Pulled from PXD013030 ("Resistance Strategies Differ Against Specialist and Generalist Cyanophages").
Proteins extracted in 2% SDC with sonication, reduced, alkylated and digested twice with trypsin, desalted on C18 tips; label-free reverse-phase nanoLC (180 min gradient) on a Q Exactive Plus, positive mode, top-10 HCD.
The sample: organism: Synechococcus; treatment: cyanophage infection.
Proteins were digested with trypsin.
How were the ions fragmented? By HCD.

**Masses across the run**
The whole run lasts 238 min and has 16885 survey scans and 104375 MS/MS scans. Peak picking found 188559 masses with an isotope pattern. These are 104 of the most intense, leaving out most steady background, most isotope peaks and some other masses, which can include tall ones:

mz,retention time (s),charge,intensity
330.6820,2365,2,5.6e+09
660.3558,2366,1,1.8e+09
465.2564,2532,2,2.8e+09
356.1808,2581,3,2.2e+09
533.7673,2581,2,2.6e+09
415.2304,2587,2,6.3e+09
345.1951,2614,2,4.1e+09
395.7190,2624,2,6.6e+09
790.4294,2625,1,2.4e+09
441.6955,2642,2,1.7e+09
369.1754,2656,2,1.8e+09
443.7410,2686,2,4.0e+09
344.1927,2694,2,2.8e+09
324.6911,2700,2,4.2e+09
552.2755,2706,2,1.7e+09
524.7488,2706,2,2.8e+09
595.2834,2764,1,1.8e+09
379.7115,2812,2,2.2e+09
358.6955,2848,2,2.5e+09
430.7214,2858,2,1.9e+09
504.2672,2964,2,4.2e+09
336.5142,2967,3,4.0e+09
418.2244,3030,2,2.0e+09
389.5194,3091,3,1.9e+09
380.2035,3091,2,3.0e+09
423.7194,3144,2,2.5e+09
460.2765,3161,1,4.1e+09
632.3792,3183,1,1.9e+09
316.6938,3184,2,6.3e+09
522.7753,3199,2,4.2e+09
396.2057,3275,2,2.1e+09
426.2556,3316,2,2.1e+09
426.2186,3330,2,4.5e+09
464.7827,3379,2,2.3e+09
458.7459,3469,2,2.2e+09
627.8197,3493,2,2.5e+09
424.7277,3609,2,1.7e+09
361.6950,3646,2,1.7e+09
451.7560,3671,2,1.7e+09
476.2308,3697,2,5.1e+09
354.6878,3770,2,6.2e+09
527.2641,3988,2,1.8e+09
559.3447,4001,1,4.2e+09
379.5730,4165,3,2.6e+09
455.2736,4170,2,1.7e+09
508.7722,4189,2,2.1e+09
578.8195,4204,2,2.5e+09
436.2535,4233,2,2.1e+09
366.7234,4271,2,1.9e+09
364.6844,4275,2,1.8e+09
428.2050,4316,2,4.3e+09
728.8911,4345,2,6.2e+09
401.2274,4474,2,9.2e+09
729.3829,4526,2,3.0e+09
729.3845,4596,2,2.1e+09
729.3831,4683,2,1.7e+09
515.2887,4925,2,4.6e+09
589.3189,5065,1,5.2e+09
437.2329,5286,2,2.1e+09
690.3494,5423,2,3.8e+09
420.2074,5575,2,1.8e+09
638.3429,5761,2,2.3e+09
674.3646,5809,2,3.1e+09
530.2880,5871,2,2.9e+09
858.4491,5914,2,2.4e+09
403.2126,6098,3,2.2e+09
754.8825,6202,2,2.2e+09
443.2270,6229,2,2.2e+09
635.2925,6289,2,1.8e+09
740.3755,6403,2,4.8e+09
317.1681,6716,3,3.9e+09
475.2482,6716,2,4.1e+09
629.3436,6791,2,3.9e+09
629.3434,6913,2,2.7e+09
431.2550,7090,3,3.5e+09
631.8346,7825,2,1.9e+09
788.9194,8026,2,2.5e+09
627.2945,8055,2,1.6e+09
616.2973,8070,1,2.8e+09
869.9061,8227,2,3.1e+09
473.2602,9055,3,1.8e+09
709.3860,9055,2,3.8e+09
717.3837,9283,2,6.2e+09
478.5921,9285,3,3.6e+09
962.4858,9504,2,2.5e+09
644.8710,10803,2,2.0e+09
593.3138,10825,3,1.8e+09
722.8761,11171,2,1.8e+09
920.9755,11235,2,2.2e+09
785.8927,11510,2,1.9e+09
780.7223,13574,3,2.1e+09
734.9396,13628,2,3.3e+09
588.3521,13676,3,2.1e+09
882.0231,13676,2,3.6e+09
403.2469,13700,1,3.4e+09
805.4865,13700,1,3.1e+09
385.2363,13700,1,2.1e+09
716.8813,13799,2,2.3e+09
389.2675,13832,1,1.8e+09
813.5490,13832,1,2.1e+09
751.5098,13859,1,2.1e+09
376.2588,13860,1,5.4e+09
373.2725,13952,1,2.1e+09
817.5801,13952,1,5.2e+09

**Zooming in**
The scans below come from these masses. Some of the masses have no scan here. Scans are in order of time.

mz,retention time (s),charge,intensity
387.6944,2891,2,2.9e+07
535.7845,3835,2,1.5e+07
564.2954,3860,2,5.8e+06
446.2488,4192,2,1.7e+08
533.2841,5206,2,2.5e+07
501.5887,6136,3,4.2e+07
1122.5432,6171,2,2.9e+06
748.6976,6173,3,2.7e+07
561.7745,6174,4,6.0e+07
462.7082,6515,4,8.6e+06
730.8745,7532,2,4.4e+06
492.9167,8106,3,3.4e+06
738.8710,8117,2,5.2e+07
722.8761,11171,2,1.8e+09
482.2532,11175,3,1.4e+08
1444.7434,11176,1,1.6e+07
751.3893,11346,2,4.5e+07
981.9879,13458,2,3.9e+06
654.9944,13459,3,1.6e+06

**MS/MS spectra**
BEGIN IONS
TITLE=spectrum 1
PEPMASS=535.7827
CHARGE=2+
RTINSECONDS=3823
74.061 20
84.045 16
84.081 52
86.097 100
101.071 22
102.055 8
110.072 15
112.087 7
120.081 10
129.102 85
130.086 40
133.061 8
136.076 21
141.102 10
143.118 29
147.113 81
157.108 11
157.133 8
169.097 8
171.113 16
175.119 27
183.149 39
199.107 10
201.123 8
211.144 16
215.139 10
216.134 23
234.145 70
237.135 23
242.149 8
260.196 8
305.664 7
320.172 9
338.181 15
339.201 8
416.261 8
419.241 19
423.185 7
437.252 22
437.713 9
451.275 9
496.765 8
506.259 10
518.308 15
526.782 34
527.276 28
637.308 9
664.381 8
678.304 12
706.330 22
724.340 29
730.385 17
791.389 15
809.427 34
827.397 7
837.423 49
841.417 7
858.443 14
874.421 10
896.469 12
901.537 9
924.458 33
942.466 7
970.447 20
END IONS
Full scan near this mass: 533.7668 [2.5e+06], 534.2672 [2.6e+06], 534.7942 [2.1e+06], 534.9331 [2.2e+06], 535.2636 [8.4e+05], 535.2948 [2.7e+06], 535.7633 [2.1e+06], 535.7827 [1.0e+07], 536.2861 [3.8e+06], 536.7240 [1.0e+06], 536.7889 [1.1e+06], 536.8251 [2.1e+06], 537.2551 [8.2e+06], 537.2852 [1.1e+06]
Peptide call: RPGYYSLSK
Confidence: 98%
What each peak is: imm K-NH3 at 84.081 | imm L/I at 86.097 | imm R-NH3 at 112.087 | y1-H2O at 129.102 | y1-NH3 at 130.086 | imm Y at 136.076 | y1 at 147.113 | int(SL) at 201.123 | y2-H2O at 216.134 | y2 at 234.145 | b2-NH3 at 237.135 | precursor-H2O 2+ at 526.782 | precursor-NH3 2+ at 527.276 | b5 at 637.308 | b6-H2O at 706.330 | b6 at 724.340 | a7 at 809.427 | b7 at 837.423 | b8 at 924.458

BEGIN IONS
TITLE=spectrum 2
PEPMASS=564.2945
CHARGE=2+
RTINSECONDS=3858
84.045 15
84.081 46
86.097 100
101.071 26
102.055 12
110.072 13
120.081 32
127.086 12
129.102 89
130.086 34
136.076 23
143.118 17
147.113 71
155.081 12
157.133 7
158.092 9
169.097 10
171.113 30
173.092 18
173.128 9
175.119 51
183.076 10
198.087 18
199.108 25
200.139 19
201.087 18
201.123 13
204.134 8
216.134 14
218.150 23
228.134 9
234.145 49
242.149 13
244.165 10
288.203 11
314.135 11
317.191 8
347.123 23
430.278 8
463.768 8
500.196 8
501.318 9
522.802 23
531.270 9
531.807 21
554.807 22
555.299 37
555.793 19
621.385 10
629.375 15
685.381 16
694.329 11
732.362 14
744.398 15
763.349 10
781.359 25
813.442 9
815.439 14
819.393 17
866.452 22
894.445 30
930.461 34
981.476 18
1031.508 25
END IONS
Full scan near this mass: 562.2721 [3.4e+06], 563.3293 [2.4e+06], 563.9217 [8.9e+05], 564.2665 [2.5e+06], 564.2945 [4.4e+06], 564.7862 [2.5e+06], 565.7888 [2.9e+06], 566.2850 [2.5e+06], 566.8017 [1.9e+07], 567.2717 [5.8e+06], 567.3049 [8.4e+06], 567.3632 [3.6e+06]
Peptide call: (+57.02)-RPGYYSLSK
Confidence: 45%
What each peak is: imm K-NH3 at 84.081 | imm L/I at 86.097 | y1-H2O at 129.102 | y1-NH3 at 130.086 | imm Y at 136.076 | y1 at 147.113 | y2-H2O at 216.134 | y2 at 234.145 | b4 at 531.270 | b5 at 694.329 | b6-H2O at 763.349 | b6 at 781.359 | a7 at 866.452 | b7 at 894.445 | b8 at 981.476

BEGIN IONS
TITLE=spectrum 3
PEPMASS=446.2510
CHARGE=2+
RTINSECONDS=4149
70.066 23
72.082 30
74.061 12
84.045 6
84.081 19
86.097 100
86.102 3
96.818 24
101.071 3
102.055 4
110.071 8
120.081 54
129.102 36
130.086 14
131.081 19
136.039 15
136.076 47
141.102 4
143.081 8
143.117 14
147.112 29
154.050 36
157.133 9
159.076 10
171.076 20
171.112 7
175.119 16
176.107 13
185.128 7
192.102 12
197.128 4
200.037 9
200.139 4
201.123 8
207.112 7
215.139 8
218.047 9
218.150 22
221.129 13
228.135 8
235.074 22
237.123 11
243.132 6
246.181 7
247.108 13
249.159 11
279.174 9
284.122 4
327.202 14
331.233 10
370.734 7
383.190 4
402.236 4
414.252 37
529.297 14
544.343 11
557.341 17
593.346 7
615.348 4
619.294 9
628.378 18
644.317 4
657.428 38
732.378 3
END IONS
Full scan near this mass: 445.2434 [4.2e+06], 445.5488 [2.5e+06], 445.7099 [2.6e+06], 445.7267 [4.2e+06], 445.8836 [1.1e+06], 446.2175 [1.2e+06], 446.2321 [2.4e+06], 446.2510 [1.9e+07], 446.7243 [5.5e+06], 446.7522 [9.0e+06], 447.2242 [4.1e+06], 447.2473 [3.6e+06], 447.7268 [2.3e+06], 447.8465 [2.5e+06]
Peptide call: SM(+15.99)LNVIAK
Confidence: 99%
What each peak is: imm V at 72.082 | imm K-NH3 at 84.081 | imm L/I at 86.097 | y1-H2O at 129.102 | y1-NH3 at 130.086 | y1 at 147.112 | b2-CH4SO at 171.076 | y2-H2O at 200.139 | y2-NH3 at 201.123 | y2 at 218.150 | b2 at 235.074 | int(LNV) at 327.202 | y3 at 331.233 | precursor-CH4SO 2+ at 414.252 | y5 at 544.343 | y6 at 657.428

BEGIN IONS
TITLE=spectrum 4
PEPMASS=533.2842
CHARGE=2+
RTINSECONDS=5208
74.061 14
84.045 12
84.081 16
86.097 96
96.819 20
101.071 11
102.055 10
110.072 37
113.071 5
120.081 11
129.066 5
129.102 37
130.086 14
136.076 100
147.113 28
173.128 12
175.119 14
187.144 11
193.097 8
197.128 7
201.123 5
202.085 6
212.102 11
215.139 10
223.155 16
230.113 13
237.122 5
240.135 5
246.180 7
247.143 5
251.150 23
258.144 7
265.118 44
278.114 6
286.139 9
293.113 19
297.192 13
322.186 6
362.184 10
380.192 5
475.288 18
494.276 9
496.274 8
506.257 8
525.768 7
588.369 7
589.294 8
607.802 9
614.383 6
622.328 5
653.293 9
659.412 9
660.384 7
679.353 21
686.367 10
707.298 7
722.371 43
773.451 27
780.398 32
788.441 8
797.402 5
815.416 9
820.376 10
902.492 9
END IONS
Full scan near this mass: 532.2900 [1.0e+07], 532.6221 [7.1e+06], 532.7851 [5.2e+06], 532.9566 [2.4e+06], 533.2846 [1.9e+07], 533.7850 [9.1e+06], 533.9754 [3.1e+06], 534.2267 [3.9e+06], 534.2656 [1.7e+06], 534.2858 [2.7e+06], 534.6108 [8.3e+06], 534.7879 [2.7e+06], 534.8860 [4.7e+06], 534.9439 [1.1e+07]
Peptide call: HLEPDDLVK
Confidence: 99%
What each peak is: imm E-H2O at 84.045 | imm K-NH3 at 84.081 | imm L/I at 86.097 | imm E at 102.055 | imm H at 110.072 | y1-H2O at 129.102 | y1-NH3 at 130.086 | y1 at 147.113 | a2 at 223.155 | y2 at 246.180 | b2 at 251.150 | b3-H2O at 362.184 | b3 at 380.192 | y6 at 686.367 | b6 at 707.298 | y7-H2O at 797.402 | y7 at 815.416 | b7 at 820.376
Another precursor seems to contribute: DGLTGQATFR/2 at m/z 533.27, with y1 at 175.119 | b3 at 286.139 | y2 at 322.186 | y5 at 622.328 | y6 at 679.353 | y7 at 780.398

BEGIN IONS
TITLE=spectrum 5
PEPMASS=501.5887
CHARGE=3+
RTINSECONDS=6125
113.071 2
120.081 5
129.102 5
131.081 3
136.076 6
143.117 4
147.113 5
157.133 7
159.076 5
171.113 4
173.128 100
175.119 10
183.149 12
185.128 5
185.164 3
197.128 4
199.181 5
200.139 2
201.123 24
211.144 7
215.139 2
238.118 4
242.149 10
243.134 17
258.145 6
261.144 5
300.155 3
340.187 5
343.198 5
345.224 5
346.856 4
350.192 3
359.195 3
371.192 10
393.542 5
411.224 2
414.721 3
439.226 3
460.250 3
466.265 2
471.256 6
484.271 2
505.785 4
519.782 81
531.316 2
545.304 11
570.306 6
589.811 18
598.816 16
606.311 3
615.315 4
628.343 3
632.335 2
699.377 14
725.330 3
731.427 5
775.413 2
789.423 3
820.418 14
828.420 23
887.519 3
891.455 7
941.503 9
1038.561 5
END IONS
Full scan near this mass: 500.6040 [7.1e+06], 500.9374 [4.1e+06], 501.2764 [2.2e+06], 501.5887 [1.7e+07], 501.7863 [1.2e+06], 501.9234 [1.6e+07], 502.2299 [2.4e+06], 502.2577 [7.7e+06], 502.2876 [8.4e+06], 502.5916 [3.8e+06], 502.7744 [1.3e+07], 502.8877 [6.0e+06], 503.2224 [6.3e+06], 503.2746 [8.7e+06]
Peptide call: unidentified

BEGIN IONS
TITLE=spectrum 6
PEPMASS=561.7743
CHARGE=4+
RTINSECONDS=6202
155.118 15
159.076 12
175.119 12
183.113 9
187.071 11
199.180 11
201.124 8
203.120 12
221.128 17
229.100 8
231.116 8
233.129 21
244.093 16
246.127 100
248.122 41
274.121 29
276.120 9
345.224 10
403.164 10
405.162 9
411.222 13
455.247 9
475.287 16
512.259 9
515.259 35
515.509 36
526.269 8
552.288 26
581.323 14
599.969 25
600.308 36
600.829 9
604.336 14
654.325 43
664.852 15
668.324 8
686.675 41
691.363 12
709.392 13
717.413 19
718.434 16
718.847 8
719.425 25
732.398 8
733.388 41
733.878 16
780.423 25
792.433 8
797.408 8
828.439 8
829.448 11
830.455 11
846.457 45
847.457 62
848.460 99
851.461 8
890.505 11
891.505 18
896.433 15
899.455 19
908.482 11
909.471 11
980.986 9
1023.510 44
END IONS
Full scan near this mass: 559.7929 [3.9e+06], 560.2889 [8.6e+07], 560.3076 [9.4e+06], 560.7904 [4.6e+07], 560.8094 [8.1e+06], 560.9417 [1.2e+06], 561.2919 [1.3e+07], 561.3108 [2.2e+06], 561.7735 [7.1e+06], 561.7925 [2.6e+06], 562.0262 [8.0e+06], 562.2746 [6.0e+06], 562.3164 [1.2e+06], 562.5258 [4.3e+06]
Peptide call: ADPYGFQHEVRPDNSSVVAR
Confidence: 90%
What each peak is: a2 at 159.076 | y1 at 175.119 | b2 at 187.071 | y3 at 345.224 | y18 4+ at 515.259 | y18 4+ isotope at 515.509 | y16 3+ at 599.969 | y16 3+ isotope at 600.308 | y17 3+ at 654.325 | y12 2+ at 664.852 | y18 3+ at 686.675 | y7 at 732.398 | y14 2+ at 797.408 | y16 2+ at 899.455 | y17 2+ at 980.986
Another precursor seems to contribute: C(+57.02)IELESQLK/2 at m/z 560.29, with b2 at 274.121 | b3 at 403.164 | y4 at 475.287 | y6 at 717.413 | y7 at 846.457

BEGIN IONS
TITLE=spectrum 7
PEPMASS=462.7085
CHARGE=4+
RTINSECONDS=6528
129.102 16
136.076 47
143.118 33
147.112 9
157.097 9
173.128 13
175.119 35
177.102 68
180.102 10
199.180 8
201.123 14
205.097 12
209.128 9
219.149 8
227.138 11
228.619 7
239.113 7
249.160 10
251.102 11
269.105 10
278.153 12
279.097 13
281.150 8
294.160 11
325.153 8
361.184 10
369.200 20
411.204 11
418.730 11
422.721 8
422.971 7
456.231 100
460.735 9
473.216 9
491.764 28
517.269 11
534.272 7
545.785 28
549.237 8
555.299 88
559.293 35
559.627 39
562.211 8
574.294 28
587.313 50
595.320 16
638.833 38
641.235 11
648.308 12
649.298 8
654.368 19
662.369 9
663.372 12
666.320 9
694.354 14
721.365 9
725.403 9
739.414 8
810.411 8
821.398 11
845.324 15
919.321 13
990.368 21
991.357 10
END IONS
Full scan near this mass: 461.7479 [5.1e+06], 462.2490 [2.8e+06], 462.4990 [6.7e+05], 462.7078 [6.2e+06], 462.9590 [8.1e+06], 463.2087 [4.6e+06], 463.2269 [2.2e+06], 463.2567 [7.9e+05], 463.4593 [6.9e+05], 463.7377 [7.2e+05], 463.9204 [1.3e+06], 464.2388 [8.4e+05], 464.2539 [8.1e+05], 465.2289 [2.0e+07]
Peptide call: GFMHQEDYDAVVSGHR
Confidence: 99%
What each peak is: imm Y at 136.076 | y1 at 175.119 | a2 at 177.102 | b2 at 205.097 | y4 2+ at 228.619 | int(DY-CO) at 251.102 | int(MH) at 269.105 | y5 2+ at 278.153 | int(DY) at 279.097 | y3 at 369.200 | y4 at 456.231 | y5 at 555.299 | b9 2+ at 562.211 | y6 at 654.368 | y7 at 725.403 | b7 at 845.324 | b8-H2O at 990.368 | b8-NH3 at 991.357

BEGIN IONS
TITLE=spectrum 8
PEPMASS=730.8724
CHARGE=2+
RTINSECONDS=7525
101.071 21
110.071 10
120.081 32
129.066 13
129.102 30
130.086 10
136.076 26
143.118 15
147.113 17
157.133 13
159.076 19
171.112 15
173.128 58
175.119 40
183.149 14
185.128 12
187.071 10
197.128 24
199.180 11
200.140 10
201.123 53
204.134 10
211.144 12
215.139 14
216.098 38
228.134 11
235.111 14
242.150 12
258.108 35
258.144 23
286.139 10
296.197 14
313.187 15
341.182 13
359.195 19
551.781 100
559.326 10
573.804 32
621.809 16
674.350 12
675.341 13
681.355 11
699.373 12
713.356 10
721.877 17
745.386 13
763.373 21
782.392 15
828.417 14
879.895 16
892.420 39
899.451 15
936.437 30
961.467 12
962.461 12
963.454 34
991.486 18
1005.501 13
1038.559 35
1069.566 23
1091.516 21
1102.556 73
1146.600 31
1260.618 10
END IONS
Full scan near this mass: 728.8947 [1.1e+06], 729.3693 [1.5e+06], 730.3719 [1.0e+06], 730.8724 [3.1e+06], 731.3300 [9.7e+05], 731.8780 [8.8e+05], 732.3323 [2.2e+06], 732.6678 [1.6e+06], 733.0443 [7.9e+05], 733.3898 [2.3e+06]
Peptide call: SLGTPLEAM(+15.99)AEAVR
Confidence: 99%
What each peak is: a2 at 173.128 | y1 at 175.119 | b2 at 201.123 | b3 at 258.144 | b4-H2O at 341.182 | b4 at 359.195 | y10 2+ at 551.781 | y12-H2O 2+ at 621.809 | y7-CH4SO at 699.373 | y7 at 763.373 | y8-CH4SO at 828.417 | y8 at 892.420 | y9 at 1005.501 | y10-CH4SO at 1038.559 | y10 at 1102.556 | y12 at 1260.618

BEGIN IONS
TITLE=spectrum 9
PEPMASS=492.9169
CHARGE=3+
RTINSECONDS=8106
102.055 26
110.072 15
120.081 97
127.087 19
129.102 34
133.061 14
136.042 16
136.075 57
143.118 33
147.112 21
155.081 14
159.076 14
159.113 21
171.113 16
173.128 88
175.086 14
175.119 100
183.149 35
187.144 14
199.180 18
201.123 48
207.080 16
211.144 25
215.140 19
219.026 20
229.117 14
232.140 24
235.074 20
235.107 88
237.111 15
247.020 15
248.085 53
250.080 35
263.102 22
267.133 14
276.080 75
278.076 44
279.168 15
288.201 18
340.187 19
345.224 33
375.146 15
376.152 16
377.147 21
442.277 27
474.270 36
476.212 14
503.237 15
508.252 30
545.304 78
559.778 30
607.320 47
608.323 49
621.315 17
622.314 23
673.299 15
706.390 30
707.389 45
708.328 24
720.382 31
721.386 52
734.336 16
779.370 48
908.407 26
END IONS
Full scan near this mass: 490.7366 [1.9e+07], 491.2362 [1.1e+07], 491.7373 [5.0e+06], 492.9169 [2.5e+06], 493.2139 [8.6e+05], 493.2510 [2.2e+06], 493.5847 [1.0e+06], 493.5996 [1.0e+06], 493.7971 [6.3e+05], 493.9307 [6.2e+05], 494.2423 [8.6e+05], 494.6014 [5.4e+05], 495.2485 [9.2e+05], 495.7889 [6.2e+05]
Compared with scan 8, the neutral mass is about 16.00 Da heavier. Recurring here: that scan's b2 and y1. Shifted by that mass, divided by the ion's charge: that scan's y7 to 779.370, y8 to 908.407, y10 2+ to 559.778.
Peptide call: SLGTPLEAM(+31.99)AEAVR
Confidence: 90%
What each peak is: imm E at 102.055 | a2 at 173.128 | y1 at 175.119 | b2 at 201.123 | int(PLE) at 340.187 | y3 at 345.224 | y4 at 474.270 | y5 at 545.304 | y10 2+ at 559.778 | y6 at 708.328 | y7 at 779.370 | y8 at 908.407

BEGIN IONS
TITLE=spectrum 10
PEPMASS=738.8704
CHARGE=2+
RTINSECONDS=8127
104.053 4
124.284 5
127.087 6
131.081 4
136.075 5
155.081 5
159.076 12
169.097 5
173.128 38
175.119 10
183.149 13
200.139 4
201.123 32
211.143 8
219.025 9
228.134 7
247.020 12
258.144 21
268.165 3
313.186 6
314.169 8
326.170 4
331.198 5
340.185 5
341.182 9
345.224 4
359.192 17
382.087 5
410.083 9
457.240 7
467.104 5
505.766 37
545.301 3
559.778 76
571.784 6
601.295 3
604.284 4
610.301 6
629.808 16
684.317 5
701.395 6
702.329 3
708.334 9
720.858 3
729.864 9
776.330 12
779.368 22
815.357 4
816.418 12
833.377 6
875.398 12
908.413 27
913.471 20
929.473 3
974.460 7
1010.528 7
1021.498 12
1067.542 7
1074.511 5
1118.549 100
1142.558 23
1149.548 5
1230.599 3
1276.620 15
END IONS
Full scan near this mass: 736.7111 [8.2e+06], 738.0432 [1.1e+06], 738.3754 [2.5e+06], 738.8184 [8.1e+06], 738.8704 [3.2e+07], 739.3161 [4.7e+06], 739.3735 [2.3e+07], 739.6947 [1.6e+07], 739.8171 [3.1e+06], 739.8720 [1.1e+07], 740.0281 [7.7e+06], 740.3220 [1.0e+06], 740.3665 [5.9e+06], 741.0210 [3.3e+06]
The same neutral mass as scan 9, in a different charge state and at about the same time. The peaks in common include scan 9's b2, y1, y3, y5, y6, y7, y8 and y10 2+.
Peptide call: SLGTPLEAM(+31.99)AEAVR
Confidence: 90%
What each peak is: imm M at 104.053 | int(GT-CO) at 131.081 | int(GT) at 159.076 | a2 at 173.128 | y1 at 175.119 | int(PL-CO) at 183.149 | b2 at 201.123 | int(PL) at 211.143 | b3 at 258.144 | int(LEA) at 314.169 | a4 at 331.198 | int(PLE) at 340.185 | b4-H2O at 341.182 | y3 at 345.224 | b4 at 359.192 | y4-NH3 at 457.240 | y5 at 545.301 | y10 2+ at 559.778 | y11-H2O 2+ at 601.295 | y11 2+ at 610.301 | y12-H2O 2+ at 629.808 | y6 at 708.334 | precursor-H2O 2+ at 729.864 | y7 at 779.368 | y8 at 908.413 | y9 at 1021.498 | y10 at 1118.549 | y12 at 1276.620

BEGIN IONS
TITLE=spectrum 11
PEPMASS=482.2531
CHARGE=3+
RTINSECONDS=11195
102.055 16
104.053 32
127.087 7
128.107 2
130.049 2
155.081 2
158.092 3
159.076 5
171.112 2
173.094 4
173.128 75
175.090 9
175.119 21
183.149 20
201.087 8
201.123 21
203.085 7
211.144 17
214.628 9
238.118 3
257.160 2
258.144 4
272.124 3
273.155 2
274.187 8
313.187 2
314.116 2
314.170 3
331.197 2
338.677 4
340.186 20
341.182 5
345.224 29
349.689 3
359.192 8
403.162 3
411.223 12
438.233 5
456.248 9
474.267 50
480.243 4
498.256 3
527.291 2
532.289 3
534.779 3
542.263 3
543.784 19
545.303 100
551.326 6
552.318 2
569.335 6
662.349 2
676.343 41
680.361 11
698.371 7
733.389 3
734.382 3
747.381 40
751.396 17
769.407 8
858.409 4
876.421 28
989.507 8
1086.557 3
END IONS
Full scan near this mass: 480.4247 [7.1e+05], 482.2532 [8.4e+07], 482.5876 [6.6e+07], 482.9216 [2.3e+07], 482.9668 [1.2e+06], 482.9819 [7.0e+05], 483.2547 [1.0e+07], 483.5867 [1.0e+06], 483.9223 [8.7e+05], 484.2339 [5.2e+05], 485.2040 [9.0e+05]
Against scan 8, this peptide measures about 15.99 Da lighter. The peaks in common include that scan's b2, b3, b4 and y1. Shifted by that mass, divided by the ion's charge: that scan's y7 to 747.381, y8 to 876.421, y9 to 989.507, y10 to 1086.557, y10 2+ to 543.784.
Peptide call: SLGTPLEAMAEAVR
Confidence: 99%
What each peak is: imm E at 102.055 | imm M at 104.053 | y1-NH3 at 158.092 | int(GT) at 159.076 | int(LG) at 171.112 | int(EA-CO) at 173.094 | a2 at 173.128 | int(AM-CO) at 175.090 | y1 at 175.119 | int(PL-CO) at 183.149 | int(EA) at 201.087 | b2 at 201.123 | int(AM) at 203.085 | int(PL) at 211.144 | y2-NH3 at 257.160 | b3 at 258.144 | int(AEA) at 272.124 | y5 2+ at 273.155 | y2 at 274.187 | int(LEA) at 314.170 | a4 at 331.197 | y6 2+ at 338.677 | int(PLE) at 340.186 | b4-H2O at 341.182 | y3 at 345.224 | b4 at 359.192 | int(EAMA) at 403.162 | int(PLEA) at 411.223 | b5-H2O at 438.233 | b5 at 456.248 | y4 at 474.267 | y5-H2O at 527.291 | y10-H2O 2+ at 534.779 | int(PLEAM) at 542.263 | y10 2+ at 543.784 | y5 at 545.303 | y6 at 676.343 | b7-H2O at 680.361 | b7 at 698.371 | y7 at 747.381 | b8-H2O at 751.396 | b8 at 769.407 | y8-H2O at 858.409 | y8 at 876.421 | y9 at 989.507 | y10 at 1086.557

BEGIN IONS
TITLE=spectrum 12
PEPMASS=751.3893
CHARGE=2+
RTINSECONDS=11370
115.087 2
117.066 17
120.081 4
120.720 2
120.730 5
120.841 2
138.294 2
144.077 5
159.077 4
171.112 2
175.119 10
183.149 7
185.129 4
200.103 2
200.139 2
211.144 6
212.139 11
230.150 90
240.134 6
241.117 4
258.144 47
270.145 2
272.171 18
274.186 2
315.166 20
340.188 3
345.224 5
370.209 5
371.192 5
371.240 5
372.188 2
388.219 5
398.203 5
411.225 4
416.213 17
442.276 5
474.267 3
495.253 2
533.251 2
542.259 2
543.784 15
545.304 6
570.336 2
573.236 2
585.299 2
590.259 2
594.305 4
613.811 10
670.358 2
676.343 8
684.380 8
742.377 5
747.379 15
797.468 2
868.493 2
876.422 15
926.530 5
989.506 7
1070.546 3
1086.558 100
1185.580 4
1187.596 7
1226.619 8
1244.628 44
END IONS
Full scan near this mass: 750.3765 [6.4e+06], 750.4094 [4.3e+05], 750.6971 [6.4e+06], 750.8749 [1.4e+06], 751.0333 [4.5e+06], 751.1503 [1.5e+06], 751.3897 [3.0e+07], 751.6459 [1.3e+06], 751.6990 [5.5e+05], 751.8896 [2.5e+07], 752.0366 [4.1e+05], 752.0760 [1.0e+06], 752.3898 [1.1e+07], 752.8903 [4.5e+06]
Peptide call: (+57.02)-SLGTPLEAMAEAVR
Confidence: 50%
What each peak is: a1 at 117.066 | int(GT) at 159.077 | int(LG) at 171.112 | y1 at 175.119 | int(PL-CO) at 183.149 | int(PL) at 211.144 | a2 at 230.150 | b2-H2O at 240.134 | b2 at 258.144 | y2 at 274.186 | b3 at 315.166 | int(PLE) at 340.188 | y3 at 345.224 | int(AEAV) at 371.192 | a4 at 388.219 | b4-H2O at 398.203 | int(PLEA) at 411.225 | b4 at 416.213 | y4 at 474.267 | y9 2+ at 495.253 | y10 2+ at 543.784 | y5 at 545.304 | y11-H2O 2+ at 585.299 | y11 2+ at 594.305 | y12-H2O 2+ at 613.811 | y13-H2O 2+ at 670.358 | y6 at 676.343 | precursor-H2O 2+ at 742.377 | y7 at 747.379 | y8 at 876.422 | y9 at 989.506 | y10 at 1086.558 | y11 at 1187.596 | y12-H2O at 1226.619 | y12 at 1244.628

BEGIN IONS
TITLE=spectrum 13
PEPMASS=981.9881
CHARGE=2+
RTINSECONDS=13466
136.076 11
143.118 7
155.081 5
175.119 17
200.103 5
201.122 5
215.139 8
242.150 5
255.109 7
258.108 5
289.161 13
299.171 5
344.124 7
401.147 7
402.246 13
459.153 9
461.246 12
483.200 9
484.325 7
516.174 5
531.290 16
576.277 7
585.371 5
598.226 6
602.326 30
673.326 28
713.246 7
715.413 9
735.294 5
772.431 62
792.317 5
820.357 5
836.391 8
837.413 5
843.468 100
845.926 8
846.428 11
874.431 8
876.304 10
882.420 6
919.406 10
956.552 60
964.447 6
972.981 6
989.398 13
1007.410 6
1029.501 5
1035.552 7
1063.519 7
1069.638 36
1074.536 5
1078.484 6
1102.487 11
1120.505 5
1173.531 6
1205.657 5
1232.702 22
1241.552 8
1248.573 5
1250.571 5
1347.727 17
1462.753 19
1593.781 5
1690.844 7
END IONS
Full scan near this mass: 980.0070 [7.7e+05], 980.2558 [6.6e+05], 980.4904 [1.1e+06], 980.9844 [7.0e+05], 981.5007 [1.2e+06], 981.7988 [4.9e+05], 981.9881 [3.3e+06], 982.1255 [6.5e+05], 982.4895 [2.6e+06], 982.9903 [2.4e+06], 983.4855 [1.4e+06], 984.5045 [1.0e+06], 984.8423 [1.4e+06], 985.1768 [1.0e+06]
Peptide call: GGTGPMDDYLIAGLAEINR
Confidence: 99%
What each peak is: imm Y at 136.076 | int(GP) at 155.081 | y1 at 175.119 | int(IAG) at 242.150 | b4-H2O at 255.109 | y2 at 289.161 | int(GPMD) at 401.147 | y3 at 402.246 | int(PMDD) at 459.153 | b6-H2O at 483.200 | y4 at 531.290 | b7-H2O at 598.226 | y5 at 602.326 | y6 at 715.413 | y7 at 772.431 | y15-NH3 2+ at 837.413 | y8 at 843.468 | y15 2+ at 845.926 | y15 2+ isotope at 846.428 | y16 2+ at 874.431 | y9 at 956.552 | precursor-H2O 2+ at 972.981 | b10-H2O at 989.398 | b10 at 1007.410 | y10 at 1069.638 | b11-H2O at 1102.487 | b11 at 1120.505 | b12-H2O at 1173.531 | y11 at 1232.702 | y12 at 1347.727 | y13 at 1462.753 | y14 at 1593.781 | y15 at 1690.844

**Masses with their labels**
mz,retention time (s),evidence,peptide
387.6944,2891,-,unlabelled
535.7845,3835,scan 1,RPGYYSLSK
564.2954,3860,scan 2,(+57.02)-RPGYYSLSK (only a guess)
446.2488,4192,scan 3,SM(+15.99)LNVIAK
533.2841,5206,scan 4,HLEPDDLVK
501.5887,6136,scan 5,unlabelled
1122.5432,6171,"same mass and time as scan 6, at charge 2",ADPYGFQHEVRPDNSSVVAR
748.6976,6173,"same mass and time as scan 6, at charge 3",ADPYGFQHEVRPDNSSVVAR
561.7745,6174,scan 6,ADPYGFQHEVRPDNSSVVAR
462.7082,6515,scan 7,GFMHQEDYDAVVSGHR
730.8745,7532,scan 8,SLGTPLEAM(+15.99)AEAVR
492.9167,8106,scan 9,SLGTPLEAM(+31.99)AEAVR
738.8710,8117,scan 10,SLGTPLEAM(+31.99)AEAVR
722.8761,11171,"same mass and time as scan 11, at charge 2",SLGTPLEAMAEAVR
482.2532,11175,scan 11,SLGTPLEAMAEAVR
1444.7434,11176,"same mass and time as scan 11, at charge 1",SLGTPLEAMAEAVR
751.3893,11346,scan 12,(+57.02)-SLGTPLEAMAEAVR (only a guess)
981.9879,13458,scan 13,GGTGPMDDYLIAGLAEINR
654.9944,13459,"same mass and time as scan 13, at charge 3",GGTGPMDDYLIAGLAEINR